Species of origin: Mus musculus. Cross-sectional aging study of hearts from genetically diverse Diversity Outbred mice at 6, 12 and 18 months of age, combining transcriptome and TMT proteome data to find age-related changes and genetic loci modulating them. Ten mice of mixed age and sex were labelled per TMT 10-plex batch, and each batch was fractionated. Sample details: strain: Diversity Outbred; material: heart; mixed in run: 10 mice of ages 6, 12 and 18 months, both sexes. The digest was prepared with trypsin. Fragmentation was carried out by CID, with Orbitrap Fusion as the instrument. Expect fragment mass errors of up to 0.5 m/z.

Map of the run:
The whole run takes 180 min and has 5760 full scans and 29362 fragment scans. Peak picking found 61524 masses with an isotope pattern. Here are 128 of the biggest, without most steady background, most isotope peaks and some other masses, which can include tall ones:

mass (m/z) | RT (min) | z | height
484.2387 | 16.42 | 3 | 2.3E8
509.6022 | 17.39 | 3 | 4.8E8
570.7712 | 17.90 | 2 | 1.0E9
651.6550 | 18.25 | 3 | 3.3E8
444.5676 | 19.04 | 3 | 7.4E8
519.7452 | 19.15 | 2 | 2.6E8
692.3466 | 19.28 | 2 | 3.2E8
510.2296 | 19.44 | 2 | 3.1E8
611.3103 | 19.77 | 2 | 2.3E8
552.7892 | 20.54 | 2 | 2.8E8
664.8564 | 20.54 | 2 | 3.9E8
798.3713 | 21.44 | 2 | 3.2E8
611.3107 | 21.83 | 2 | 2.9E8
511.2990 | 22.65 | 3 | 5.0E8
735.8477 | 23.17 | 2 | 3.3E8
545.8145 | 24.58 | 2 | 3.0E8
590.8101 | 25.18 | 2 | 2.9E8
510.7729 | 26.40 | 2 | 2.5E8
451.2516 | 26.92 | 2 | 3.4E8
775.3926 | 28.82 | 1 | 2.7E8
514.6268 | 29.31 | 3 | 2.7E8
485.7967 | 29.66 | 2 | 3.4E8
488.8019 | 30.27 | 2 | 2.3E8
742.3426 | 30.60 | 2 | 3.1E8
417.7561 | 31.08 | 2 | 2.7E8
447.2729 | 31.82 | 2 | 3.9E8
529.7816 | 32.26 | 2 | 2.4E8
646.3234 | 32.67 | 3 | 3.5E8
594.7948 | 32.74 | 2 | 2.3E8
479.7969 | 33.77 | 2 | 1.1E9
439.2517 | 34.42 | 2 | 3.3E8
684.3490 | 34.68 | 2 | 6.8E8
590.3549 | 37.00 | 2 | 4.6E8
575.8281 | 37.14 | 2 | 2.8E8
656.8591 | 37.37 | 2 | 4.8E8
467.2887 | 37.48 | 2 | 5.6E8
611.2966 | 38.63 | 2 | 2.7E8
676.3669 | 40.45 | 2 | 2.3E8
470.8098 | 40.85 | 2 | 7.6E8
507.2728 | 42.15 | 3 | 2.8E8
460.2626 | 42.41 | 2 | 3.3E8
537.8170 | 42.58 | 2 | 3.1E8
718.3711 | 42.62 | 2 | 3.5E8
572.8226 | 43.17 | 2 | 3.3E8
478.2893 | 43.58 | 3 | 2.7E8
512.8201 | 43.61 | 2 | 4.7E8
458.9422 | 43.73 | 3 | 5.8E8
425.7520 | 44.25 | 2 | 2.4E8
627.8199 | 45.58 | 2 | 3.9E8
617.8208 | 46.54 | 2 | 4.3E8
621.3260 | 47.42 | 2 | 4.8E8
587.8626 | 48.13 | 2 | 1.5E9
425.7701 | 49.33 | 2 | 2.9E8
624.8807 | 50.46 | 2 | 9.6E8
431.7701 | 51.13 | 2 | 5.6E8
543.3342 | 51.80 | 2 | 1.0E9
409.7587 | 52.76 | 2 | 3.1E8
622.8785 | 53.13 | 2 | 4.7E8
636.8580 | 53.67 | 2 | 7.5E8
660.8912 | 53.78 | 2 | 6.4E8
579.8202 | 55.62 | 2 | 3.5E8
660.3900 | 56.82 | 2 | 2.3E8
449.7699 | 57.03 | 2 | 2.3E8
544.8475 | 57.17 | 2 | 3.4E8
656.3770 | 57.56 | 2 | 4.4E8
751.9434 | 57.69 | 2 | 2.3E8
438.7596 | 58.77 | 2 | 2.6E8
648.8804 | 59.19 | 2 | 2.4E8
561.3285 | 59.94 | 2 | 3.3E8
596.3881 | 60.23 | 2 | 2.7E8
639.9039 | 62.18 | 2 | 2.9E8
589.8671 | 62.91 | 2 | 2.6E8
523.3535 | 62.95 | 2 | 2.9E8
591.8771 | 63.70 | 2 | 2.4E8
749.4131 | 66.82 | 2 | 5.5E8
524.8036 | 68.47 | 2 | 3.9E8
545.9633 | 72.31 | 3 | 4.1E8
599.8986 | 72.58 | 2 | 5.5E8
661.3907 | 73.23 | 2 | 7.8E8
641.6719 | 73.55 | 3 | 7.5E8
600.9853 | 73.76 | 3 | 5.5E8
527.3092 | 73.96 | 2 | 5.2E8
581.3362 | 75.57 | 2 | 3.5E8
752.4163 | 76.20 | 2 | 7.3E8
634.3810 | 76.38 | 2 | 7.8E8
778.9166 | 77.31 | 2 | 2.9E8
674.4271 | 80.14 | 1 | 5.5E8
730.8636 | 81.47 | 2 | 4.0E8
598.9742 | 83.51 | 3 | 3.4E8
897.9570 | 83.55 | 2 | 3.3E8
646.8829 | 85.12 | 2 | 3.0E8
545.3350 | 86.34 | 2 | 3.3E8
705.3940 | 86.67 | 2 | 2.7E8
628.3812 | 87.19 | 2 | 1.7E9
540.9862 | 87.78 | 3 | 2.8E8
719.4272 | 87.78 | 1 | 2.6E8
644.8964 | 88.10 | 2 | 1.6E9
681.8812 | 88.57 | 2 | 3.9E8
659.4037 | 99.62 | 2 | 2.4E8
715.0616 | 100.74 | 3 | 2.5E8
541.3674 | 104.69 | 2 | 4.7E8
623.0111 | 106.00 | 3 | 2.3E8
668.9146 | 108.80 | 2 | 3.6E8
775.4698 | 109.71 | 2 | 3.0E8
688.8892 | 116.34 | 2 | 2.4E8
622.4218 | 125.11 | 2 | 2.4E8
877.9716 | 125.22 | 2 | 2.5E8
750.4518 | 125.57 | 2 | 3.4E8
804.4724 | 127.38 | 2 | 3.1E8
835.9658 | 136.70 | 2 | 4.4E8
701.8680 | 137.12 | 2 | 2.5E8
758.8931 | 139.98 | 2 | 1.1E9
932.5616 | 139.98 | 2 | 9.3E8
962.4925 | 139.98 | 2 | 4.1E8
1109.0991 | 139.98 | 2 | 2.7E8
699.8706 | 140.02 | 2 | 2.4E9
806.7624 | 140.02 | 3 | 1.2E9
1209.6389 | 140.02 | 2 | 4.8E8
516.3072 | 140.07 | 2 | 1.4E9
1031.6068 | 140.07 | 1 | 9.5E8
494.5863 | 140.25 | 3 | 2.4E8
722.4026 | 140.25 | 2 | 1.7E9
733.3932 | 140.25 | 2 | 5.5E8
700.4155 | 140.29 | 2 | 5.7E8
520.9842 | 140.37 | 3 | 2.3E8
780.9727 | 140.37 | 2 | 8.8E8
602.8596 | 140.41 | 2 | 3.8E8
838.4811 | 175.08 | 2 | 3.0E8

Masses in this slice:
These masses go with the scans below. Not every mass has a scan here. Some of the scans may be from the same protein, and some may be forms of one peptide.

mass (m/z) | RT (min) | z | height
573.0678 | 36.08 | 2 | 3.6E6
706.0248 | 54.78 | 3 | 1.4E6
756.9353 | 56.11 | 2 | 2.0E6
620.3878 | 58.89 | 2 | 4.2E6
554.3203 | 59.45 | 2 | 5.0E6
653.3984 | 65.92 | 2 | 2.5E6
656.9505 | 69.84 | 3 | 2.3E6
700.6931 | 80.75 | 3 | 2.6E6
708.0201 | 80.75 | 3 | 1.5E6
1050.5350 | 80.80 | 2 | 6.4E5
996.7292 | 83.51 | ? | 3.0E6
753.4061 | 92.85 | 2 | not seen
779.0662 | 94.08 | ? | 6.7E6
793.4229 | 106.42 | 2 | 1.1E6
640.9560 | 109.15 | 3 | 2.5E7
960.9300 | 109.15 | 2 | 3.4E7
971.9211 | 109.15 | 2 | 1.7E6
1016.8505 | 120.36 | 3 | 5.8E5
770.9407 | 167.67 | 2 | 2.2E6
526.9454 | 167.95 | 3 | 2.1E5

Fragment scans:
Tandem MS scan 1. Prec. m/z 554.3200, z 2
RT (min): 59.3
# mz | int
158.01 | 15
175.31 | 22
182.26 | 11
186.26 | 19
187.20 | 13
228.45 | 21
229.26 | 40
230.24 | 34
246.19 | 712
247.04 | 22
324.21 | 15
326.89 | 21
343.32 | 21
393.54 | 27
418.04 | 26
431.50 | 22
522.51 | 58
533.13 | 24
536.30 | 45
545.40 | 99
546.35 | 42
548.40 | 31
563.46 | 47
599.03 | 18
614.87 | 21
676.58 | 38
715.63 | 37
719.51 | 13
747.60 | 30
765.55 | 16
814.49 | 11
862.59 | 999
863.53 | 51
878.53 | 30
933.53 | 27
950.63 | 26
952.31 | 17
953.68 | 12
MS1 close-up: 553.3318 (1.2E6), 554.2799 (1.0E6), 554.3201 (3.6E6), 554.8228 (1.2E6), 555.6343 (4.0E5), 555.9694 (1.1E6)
Putative peptide: (tmt)-YGILADAR
Reliability: strong
Source protein: Fermitin family homolog 3 (Fermt3, Q8K1B8)
Fragment assignments: {"y1": 175.31, "y2-NH3": 229.26, "y2": 246.19, "y3-H2O": 343.32, "b1": 393.54, "b3": 563.46, "b4": 676.58, "y7": 715.63, "b5": 747.60, "b6": 862.59, "b6 iso1": 863.53, "b7": 933.53}

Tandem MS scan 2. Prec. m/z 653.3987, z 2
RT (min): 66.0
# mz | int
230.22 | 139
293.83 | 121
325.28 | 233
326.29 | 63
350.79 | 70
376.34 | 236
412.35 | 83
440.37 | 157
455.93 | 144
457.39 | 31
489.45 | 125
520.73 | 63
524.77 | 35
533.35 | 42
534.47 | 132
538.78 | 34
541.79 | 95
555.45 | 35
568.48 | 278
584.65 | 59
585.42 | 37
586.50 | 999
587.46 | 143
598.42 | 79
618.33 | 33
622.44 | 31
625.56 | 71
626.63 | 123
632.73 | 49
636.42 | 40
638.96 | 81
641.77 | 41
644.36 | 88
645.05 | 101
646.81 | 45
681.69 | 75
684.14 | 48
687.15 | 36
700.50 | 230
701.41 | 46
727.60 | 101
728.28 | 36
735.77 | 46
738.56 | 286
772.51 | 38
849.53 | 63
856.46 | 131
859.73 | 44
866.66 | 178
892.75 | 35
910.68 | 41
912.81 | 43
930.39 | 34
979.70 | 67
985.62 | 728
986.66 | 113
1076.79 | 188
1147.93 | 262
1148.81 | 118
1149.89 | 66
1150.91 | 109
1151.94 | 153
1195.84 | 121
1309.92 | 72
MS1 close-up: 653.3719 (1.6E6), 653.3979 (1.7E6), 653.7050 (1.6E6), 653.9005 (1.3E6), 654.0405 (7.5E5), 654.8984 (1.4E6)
Putative peptide: (tmt)-PIQGFSAK(tmt)
Reliability: very strong
Source protein: Cytochrome c oxidase subunit 4 isoform 1, mitochondrial (Cox4i1, P19783)
Fragment assignments: {"y1": 376.34, "a2": 412.35, "b2": 440.37, "y3": 534.47, "b3": 568.48, "b4": 625.56, "precursor-H2O++": 644.36, "y5": 738.56, "b5": 772.51, "y6-NH3": 849.53, "b6": 859.73, "y6": 866.66, "y7": 979.70}

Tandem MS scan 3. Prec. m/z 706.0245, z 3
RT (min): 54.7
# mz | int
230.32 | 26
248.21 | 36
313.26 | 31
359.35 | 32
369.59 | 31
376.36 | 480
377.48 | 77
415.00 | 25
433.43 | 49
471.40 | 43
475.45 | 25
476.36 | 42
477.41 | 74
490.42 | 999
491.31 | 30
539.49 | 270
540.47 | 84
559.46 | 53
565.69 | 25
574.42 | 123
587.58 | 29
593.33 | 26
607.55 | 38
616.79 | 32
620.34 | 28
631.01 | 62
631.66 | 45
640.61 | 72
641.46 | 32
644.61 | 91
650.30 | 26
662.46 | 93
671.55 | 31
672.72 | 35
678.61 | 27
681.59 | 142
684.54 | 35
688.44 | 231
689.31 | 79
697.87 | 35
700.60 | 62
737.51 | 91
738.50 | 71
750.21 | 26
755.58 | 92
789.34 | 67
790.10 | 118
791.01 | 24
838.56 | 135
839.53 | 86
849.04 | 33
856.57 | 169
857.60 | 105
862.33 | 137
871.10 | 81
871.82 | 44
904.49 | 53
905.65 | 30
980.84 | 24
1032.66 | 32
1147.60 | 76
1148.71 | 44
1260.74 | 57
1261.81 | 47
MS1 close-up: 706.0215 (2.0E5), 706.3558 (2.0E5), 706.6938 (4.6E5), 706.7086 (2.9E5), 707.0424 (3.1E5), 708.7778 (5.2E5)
Putative peptide: (tmt)-QIGGDGM(ox)QDITDTYK(tmt)
Reliability: very strong
Source protein: Coagulation factor XIII A chain (F13a1, Q8BH61)
Fragment assignments: {"y1-NH3": 359.35, "y1": 376.36, "y1 iso1": 377.48, "b2": 471.40, "y2": 539.49, "y2 iso1": 540.47, "b9++": 574.42, "b10++": 631.01, "y3": 640.61, "y3 iso1": 641.46, "b11++": 681.59, "b5": 700.60, "y4-H2O": 737.51, "y4": 755.58, "y5-H2O": 838.56, "y5": 856.57, "y5 iso1": 857.60, "b14++ or y14-H2O++": 871.10, "b7": 904.49, "b7 iso1": 905.65, "b8": 1032.66, "b9": 1147.60, "b9 iso1": 1148.71, "b10": 1260.74, "b10 iso1": 1261.81}

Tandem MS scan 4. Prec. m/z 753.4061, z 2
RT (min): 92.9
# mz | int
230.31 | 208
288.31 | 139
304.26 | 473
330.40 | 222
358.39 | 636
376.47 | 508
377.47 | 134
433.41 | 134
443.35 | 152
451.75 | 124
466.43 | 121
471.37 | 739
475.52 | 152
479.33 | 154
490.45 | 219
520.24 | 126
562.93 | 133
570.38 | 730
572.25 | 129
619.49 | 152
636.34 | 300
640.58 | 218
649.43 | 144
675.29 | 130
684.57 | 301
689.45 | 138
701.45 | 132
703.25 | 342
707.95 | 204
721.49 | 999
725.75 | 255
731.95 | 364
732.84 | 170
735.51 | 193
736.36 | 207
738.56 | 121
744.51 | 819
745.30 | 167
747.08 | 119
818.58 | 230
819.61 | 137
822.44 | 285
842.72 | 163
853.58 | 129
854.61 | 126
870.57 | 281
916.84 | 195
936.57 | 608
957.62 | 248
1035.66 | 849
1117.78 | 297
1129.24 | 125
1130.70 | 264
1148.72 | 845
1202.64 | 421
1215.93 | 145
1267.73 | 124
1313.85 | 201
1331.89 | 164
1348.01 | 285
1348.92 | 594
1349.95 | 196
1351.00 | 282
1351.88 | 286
Putative peptide: (tmt)-QLVNWSC(cam)TLR
Reliability: very strong
Source protein: Valine--tRNA ligase, mitochondrial (Vars2, Q3U2A8)
Fragment assignments: {"y2": 288.31, "a1": 330.40, "b1": 358.39, "a2": 443.35, "b2": 471.37, "b3": 570.38, "y5": 636.34, "b4": 684.57, "precursor-H2O++": 744.51, "y6": 822.44, "b5-NH3": 853.58, "b5": 870.57, "y7": 936.57, "b6": 957.62, "y8": 1035.66, "b7": 1117.78, "y9-H2O": 1130.70, "y9": 1148.72, "b9-H2O": 1313.85, "b9": 1331.89}

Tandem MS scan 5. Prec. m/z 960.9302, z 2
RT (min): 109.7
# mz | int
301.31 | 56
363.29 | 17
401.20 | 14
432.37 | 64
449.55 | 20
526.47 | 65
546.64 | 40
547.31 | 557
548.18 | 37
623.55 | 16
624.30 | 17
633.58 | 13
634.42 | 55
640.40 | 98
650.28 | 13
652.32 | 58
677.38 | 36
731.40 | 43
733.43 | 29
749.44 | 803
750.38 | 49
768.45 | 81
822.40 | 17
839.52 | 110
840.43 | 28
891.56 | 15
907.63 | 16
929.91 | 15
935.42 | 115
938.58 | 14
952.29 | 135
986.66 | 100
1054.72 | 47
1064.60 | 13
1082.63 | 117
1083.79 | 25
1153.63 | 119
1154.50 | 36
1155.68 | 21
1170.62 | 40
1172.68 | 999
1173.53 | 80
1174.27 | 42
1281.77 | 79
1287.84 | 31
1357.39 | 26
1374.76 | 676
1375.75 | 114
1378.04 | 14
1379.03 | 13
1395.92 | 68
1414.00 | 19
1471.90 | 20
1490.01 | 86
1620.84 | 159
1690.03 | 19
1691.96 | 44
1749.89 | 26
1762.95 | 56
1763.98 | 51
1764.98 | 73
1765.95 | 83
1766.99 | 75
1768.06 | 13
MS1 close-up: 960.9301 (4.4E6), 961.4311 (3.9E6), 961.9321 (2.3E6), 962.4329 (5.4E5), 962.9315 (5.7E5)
Putative peptide: (tmt)-AMDSDWFAQNYMGR
Reliability: very strong
Source protein: Trifunctional enzyme subunit beta, mitochondrial (Hadhb, Q99JY0)
Fragment assignments: {"b1": 301.31, "y3": 363.29, "b2": 432.37, "y4": 526.47, "b3": 547.31, "b3 iso1": 548.18, "b4": 634.42, "y5": 640.40, "b5-H2O": 731.40, "b5": 749.44, "y6": 768.45, "y7": 839.52, "y7 iso1": 840.43, "b6": 935.42, "precursor-H2O++": 952.29, "y8": 986.66, "a7": 1054.72, "b7-H2O": 1064.60, "b7": 1082.63, "b7 iso1": 1083.79, "b8": 1153.63, "b8 iso1": 1154.50, "y9": 1172.68, "y9 iso1": 1173.53, "b9": 1281.77, "y10": 1287.84, "y11": 1374.76, "y11 iso1": 1375.75, "b10": 1395.92, "y13": 1620.84}

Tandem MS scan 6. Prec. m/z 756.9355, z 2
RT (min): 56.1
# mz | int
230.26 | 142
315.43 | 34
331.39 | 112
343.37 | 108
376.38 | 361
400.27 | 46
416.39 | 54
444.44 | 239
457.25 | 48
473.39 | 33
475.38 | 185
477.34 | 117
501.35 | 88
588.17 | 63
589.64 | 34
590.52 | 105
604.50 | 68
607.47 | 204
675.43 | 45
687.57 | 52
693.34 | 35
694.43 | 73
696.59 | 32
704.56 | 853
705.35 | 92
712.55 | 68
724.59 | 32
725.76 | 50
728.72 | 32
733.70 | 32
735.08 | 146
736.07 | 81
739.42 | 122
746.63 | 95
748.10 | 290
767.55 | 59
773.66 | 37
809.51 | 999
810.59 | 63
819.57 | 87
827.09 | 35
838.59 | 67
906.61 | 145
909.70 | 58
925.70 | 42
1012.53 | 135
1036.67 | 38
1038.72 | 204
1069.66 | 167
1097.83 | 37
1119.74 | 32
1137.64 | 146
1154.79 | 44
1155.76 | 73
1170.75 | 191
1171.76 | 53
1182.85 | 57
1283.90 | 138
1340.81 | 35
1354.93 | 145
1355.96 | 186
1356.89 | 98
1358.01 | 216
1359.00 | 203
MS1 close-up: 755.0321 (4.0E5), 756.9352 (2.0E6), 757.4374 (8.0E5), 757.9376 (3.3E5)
Putative peptide: (tmt)-LGTSSAYEVK(tmt)
Reliability: very strong
Source protein: Microtubule-associated serine/threonine-protein kinase 2 (Mast2, Q60592)
Fragment assignments: {"a1": 315.43, "b1": 343.37, "y1": 376.38, "b2": 400.27, "a3": 473.39, "y2": 475.38, "b3": 501.35, "y3": 604.50, "b5": 675.43, "b6": 746.63, "precursor-H2O++": 748.10, "y4": 767.55, "y5": 838.59, "b7": 909.70, "y6": 925.70, "y7": 1012.53, "b8": 1038.72, "b9-H2O": 1119.74, "b9": 1137.64, "y9": 1170.75, "y9 iso1": 1171.76}

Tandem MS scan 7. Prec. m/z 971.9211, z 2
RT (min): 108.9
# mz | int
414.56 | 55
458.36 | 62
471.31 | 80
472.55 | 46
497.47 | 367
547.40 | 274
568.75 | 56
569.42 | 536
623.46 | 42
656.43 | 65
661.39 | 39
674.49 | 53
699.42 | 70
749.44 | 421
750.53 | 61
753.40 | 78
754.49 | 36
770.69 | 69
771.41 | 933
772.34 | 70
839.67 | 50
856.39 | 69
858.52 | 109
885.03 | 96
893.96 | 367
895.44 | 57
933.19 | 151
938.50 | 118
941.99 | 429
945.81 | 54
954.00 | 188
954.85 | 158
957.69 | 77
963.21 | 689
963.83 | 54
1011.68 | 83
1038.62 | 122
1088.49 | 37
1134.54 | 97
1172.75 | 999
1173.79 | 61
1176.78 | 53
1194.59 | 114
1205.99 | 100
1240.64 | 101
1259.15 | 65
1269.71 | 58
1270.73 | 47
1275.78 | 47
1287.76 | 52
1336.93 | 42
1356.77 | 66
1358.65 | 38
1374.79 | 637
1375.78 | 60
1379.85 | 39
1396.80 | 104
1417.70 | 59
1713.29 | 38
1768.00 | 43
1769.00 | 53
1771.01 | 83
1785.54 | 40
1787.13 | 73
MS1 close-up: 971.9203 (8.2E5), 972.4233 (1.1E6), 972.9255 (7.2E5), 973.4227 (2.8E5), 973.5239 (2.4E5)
Compared with scan 5, this peptide measures about 21.98 Da heavier. Recurring here: that scan's y7, y9, y10 and y11. Moved by the same mass: scan 5's b3 to 569.42, b4 to 656.43, b5 to 771.41, b6 to 957.69, b10 to 1417.70.
Putative peptide: (tmt)-AMDSDWFAQNYMGR + a sodium ion in place of a proton (+21.982 Da) (site open)
Reliability: strong
Source protein: Trifunctional enzyme subunit beta, mitochondrial (Hadhb, Q99JY0)
Fragment assignments: {"b2-H2O": 414.56, "b3": 569.42, "y5-NH3": 623.46, "b4": 656.43, "b5-H2O": 753.40, "b5-H2O iso1": 754.49, "b5": 771.41, "b5 iso1": 772.34, "y7": 839.67, "b6": 957.69, "precursor-H2O++": 963.21, "y9": 1172.75, "y9 iso1": 1173.79, "y10-H2O": 1269.71, "a9": 1275.78, "y10": 1287.76, "y11-H2O": 1356.77, "y11": 1374.79, "y11 iso1": 1375.78, "b10": 1417.70, "b13": 1769.00}

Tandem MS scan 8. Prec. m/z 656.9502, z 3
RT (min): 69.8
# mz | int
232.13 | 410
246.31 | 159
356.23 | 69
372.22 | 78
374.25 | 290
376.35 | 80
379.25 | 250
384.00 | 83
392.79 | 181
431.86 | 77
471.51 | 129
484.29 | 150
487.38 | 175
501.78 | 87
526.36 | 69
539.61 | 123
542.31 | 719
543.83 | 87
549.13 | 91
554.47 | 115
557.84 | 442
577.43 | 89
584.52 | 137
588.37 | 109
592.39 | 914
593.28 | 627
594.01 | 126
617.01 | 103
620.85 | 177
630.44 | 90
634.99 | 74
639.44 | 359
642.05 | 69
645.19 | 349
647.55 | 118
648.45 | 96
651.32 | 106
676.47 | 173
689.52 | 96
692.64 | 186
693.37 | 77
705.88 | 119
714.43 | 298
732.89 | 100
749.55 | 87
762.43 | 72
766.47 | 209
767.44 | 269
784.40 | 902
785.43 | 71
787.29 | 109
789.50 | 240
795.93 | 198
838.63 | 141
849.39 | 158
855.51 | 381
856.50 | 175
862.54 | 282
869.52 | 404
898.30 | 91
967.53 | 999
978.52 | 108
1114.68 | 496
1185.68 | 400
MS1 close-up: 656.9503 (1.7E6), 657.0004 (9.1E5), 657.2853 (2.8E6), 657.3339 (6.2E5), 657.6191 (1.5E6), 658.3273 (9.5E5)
Putative peptide: (tmt)-AMDSDW(diox)FAQNYM(ox)GR
Reliability: moderate
Other candidates: (tmt)-AM(diox)DSDWFAQNYM(ox)GR (very weak)
Source protein: Trifunctional enzyme subunit beta, mitochondrial (Hadhb, Q99JY0)
Fragment assignments for the leading candidate: {"y2": 232.13, "y3": 379.25, "y6++": 392.79, "y8++": 501.78, "y4": 542.31, "b7++": 557.84, "b8-H2O++": 584.52, "precursor-H2O+++": 651.32, "b10++": 714.43, "b5": 749.55, "y6-H2O": 766.47, "y6-NH3": 767.44, "y6": 784.40, "y6 iso1": 785.43, "b11++": 795.93, "y7": 855.51, "y7 iso1": 856.50, "b12++": 869.52, "b13++": 898.30, "b6": 967.53, "b7": 1114.68, "b8": 1185.68}

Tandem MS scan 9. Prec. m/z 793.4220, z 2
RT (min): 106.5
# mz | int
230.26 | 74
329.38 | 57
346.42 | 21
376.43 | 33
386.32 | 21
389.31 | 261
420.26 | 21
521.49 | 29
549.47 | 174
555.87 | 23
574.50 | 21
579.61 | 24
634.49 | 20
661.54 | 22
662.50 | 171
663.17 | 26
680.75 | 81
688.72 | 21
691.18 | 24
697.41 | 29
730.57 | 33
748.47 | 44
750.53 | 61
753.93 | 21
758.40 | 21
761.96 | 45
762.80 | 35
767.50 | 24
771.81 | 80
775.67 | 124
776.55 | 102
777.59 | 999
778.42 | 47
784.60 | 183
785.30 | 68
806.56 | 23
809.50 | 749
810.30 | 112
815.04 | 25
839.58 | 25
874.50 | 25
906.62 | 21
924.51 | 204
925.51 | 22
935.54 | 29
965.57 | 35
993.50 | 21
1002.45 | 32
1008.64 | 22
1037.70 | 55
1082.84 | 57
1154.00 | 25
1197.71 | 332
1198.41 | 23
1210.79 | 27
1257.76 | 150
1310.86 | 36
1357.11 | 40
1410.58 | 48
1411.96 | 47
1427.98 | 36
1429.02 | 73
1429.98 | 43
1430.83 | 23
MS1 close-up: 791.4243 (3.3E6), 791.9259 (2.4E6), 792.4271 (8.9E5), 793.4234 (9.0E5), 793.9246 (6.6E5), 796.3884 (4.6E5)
Putative peptide: (tmt)-VGYIN(deam)GTFDLTR
Reliability: strong
Source protein: Ubiquitin carboxyl-terminal hydrolase 47 (Usp47, Q8BY87)
Fragment assignments: {"b1": 329.38, "b2": 386.32, "y3": 389.31, "a3": 521.49, "b3": 549.47, "b4": 662.50, "b5": 777.59, "b5 iso1": 778.42, "precursor-H2O++": 784.60, "a6": 806.56, "y7": 809.50, "y7 iso1": 810.30, "y8-H2O": 906.62, "y8": 924.51, "y8 iso1": 925.51, "b7": 935.54, "y9": 1037.70, "b8": 1082.84, "b9": 1197.71, "y11": 1257.76, "b10": 1310.86, "b11": 1411.96}

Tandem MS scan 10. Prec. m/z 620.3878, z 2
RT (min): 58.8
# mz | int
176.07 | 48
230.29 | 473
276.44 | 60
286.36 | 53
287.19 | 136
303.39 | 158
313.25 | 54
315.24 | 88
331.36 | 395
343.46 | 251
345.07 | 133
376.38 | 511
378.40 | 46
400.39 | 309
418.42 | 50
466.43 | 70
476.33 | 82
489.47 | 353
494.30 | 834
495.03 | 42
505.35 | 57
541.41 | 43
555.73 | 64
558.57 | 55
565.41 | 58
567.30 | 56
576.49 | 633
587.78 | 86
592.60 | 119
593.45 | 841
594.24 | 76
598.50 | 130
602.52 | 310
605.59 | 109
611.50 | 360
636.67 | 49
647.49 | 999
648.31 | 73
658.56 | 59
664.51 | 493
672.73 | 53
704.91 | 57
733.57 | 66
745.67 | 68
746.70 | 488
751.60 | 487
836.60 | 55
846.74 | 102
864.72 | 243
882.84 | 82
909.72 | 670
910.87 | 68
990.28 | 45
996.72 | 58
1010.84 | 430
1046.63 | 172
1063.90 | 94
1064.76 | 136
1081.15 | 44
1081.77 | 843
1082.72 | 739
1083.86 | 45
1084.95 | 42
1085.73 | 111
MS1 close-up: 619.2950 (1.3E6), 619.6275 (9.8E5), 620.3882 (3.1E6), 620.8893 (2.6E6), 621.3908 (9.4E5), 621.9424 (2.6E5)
Putative peptide: (tmt)-TYVASLK(tmt)
Reliability: very strong
Source protein: Neutral cholesterol ester hydrolase 1 (Nceh1, Q8BLF1)
Fragment assignments: {"a1": 303.39, "b1": 331.36, "y1": 376.38, "a2": 466.43, "b2-H2O": 476.33, "y2": 489.47, "b2": 494.30, "y3-H2O": 558.57, "a3": 565.41, "y3": 576.49, "b3": 593.45, "precursor-H2O++": 611.50, "y4": 647.49, "y4 iso1": 648.31, "b4": 664.51, "b5-H2O": 733.57, "y5": 746.70, "b5": 751.60, "a6": 836.60, "b6-H2O": 846.74, "b6": 864.72, "y6": 909.72, "y6 iso1": 910.87}

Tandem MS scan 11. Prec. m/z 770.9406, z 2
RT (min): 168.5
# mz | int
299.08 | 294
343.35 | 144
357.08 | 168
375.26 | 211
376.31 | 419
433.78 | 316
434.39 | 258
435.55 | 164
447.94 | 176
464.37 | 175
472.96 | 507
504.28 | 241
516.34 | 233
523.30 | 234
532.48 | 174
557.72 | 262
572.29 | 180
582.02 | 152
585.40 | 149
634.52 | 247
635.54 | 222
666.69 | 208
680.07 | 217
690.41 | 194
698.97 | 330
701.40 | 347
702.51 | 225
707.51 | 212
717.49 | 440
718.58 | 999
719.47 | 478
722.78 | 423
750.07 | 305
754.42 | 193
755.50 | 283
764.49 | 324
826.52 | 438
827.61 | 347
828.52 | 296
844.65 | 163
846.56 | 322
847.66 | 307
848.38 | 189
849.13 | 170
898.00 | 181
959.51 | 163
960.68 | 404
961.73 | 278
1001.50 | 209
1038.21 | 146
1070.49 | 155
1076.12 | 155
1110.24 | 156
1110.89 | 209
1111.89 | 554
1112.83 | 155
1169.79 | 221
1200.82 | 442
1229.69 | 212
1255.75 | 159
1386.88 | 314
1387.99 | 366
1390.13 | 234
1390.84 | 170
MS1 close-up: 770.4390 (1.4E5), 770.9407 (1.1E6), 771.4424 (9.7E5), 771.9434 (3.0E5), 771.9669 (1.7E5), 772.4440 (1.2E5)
Putative peptide: unidentified

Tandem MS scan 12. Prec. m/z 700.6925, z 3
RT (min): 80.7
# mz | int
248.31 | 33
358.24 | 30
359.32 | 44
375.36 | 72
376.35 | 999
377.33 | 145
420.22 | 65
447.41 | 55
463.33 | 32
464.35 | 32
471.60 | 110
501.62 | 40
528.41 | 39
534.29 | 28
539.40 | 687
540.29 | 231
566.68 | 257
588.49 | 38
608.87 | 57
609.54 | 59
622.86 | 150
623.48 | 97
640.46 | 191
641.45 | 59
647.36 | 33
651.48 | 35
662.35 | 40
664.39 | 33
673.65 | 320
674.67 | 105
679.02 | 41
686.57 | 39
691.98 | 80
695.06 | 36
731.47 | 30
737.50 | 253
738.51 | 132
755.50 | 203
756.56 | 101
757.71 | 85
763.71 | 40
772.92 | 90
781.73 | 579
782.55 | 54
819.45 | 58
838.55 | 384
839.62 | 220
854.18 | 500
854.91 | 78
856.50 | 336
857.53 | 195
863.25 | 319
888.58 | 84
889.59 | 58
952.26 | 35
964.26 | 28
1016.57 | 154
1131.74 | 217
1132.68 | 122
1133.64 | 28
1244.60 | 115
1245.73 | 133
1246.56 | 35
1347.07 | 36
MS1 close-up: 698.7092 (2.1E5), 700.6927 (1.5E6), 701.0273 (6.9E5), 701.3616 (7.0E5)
Compared with scan 3, the neutral mass is about 16.00 Da lighter. The peaks in common include that scan's y1, y2, y3, y4 and y5. Moved by the same mass, divided by the ion's charge: scan 3's b7 to 888.58, b8 to 1016.57, b9++ to 566.68, b10 to 1244.60, b10++ to 622.86.
Putative peptide: (tmt)-QIGGDGMQDITDTYK(tmt)
Reliability: very strong
Source protein: Coagulation factor XIII A chain (F13a1, Q8BH61)
Fragment assignments: {"y1-NH3": 359.32, "y1": 376.35, "y1 iso1": 377.33, "b3": 528.41, "y2": 539.40, "y2 iso1": 540.29, "b9++": 566.68, "b10++": 622.86, "y3": 640.46, "y3 iso1": 641.45, "b11++": 673.65, "y10-H2O++": 691.98, "y4-H2O": 737.50, "y4-H2O iso1": 738.51, "y4": 755.50, "y4 iso1": 756.56, "b13++": 781.73, "y5-H2O": 838.55, "y5-H2O iso1": 839.62, "b14-H2O++": 854.18, "y5": 856.50, "y5 iso1": 857.53, "b14++": 863.25, "b7": 888.58, "b7 iso1": 889.59, "b8": 1016.57, "b10": 1244.60}

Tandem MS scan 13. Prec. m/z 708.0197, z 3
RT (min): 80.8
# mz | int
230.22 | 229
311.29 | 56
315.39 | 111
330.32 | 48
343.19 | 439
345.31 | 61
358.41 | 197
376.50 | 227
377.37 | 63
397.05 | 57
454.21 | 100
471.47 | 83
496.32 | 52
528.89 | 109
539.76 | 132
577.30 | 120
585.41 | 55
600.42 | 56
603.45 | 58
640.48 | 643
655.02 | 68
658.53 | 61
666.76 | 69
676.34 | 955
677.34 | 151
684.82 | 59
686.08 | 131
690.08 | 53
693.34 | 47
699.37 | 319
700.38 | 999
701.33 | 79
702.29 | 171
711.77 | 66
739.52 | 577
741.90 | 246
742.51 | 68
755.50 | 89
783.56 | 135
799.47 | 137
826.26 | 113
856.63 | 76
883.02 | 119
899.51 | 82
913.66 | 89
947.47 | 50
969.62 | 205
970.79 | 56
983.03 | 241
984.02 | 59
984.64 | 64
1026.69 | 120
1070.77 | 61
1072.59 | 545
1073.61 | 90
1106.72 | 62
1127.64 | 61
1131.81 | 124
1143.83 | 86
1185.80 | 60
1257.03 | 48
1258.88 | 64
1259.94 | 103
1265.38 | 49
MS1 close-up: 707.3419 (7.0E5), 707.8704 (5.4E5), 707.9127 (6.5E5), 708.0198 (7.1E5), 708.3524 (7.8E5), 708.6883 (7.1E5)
Compared with scan 12, this peptide measures about 21.98 Da heavier. The peaks in common include that scan's y1, y3, y4 and y5. Shifted by that mass, divided by the ion's charge: scan 12's b9++ to 577.30.
Putative peptide: (tmt)-QIGGDGMQDITDTYK(tmt) with a sodium ion in place of a proton (+21.982 Da); the site is not settled
Reliability: strong
Source protein: Coagulation factor XIII A chain (F13a1, Q8BH61)
Fragment assignments: {"a1": 330.32, "b1 or y1-H2O": 358.41, "y1": 376.50, "y1 iso1": 377.37, "b2": 471.47, "b9++": 577.30, "b4": 585.41, "y3": 640.48, "b5": 700.38, "b5 iso1": 701.33, "precursor-H2O+++": 702.29, "b6-H2O": 739.52, "b12++": 741.90, "y4": 755.50, "b13-H2O++": 783.56, "y13++": 826.26, "y5": 856.63, "y14++": 883.02, "y6": 969.62, "y6 iso1": 970.79, "y7": 1106.72}

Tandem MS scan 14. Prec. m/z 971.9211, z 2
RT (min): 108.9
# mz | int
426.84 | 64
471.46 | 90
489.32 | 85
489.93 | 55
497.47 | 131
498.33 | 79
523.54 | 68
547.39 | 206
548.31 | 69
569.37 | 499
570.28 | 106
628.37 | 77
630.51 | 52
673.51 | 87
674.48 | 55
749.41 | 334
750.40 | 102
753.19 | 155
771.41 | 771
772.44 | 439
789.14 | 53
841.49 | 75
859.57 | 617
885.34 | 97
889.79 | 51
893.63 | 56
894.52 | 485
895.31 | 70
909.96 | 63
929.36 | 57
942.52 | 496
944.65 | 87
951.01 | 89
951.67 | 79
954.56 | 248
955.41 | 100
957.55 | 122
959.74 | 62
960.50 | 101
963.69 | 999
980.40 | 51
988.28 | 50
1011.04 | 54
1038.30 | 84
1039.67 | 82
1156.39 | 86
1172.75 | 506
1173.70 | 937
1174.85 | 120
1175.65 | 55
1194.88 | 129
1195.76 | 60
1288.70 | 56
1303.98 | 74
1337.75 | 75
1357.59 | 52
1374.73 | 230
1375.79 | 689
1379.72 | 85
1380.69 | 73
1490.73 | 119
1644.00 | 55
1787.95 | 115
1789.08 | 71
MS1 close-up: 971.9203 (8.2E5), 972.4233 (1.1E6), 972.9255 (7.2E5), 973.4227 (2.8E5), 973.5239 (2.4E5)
Putative peptide: (tmt)-AMDSDWFAQNYMGR with a sodium ion in place of a proton (+21.982 Da) (unlocalised)
Reliability: weak
Source protein: Trifunctional enzyme subunit beta, mitochondrial (Hadhb, Q99JY0), if the peptide is right
Fragment assignments: {"b3": 569.37, "b3 iso1": 570.28, "a4": 628.37, "b5": 771.41, "b5 iso1": 772.44, "b6": 957.55, "y9": 1172.75, "b8": 1175.65, "y11-NH3": 1357.59, "y11": 1374.73}

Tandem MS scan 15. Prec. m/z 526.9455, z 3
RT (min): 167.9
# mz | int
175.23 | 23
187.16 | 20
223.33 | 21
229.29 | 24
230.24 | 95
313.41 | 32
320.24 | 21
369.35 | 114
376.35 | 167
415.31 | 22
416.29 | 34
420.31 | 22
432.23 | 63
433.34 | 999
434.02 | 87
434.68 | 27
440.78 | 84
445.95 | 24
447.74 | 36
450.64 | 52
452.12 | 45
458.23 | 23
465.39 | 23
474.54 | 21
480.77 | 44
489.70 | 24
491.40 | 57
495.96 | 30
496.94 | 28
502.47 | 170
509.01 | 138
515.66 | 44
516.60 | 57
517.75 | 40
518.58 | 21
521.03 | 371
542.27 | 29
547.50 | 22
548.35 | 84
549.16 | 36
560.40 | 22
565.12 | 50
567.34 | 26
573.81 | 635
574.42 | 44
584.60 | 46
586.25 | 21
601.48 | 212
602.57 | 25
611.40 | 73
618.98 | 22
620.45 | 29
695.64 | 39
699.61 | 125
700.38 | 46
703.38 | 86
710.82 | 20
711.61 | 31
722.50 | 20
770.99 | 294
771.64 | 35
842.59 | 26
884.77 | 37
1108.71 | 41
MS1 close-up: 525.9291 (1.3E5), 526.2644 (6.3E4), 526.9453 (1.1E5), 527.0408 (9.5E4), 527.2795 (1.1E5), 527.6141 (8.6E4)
Putative peptide: unidentified

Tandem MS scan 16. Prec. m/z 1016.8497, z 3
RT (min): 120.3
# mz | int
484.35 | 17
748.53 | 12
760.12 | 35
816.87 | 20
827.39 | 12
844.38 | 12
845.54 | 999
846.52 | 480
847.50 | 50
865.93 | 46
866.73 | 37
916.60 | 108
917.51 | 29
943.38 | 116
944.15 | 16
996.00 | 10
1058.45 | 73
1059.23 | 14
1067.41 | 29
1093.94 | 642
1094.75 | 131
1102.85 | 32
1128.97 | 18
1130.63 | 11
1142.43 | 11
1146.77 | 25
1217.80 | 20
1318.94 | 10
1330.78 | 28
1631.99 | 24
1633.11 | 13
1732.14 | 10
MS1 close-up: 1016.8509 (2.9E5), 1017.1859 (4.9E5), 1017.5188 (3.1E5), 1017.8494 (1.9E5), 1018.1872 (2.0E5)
Putative peptide: (tmt)-ATNGSGQATSTAELLVTAETAPPNFSQR
Reliability: strong
Source protein: Titin (Ttn, A2ASS6)
Fragment assignments: {"y6": 748.53, "b14++": 760.12, "b15++": 816.87, "y7 or b7": 845.54, "b16++": 865.93, "y8 or b8": 916.60, "b18-H2O++": 943.38, "b21-H2O++ or y21-H2O++": 1093.94, "y10": 1146.77, "b15": 1631.99, "b15 iso1": 1633.11}

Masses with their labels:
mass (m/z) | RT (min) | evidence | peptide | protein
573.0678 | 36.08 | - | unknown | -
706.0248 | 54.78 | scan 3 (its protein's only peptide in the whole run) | (tmt)-QIGGDGM(ox)QDITDTYK(tmt) | F13a1 (rests on one peptide)
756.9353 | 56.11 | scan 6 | (tmt)-LGTSSAYEVK(tmt) | Mast2
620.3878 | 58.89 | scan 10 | (tmt)-TYVASLK(tmt) | Nceh1
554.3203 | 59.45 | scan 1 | (tmt)-YGILADAR | Fermt3
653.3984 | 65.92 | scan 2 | (tmt)-PIQGFSAK(tmt) | Cox4i1
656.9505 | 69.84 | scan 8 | (tmt)-AMDSDW(diox)FAQNYM(ox)GR (site uncertain) | Hadhb
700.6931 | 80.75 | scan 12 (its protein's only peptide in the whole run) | (tmt)-QIGGDGMQDITDTYK(tmt) | F13a1 (rests on one peptide)
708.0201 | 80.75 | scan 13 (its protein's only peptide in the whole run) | (tmt)-QIGGDGMQDITDTYK(tmt) with a sodium ion in place of a proton (+21.982 Da) (unlocalised) | F13a1 (rests on one peptide)
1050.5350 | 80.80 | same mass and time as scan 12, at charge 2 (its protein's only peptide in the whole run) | (tmt)-QIGGDGMQDITDTYK(tmt) | F13a1 (rests on one peptide)
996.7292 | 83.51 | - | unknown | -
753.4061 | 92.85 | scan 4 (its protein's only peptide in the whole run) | (tmt)-QLVNWSC(cam)TLR | Vars2 (rests on one peptide)
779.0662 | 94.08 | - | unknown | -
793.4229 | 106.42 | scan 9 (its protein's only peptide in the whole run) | (tmt)-VGYIN(deam)GTFDLTR | Usp47 (rests on one peptide)
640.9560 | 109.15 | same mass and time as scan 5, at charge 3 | (tmt)-AMDSDWFAQNYMGR | Hadhb
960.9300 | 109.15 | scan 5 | (tmt)-AMDSDWFAQNYMGR | Hadhb
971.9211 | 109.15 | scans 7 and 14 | (tmt)-AMDSDWFAQNYMGR with a sodium ion in place of a proton (+21.982 Da); the site is not settled | Hadhb
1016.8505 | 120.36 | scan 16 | (tmt)-ATNGSGQATSTAELLVTAETAPPNFSQR | Ttn
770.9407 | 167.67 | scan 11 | unknown | -
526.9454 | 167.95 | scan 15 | unknown | -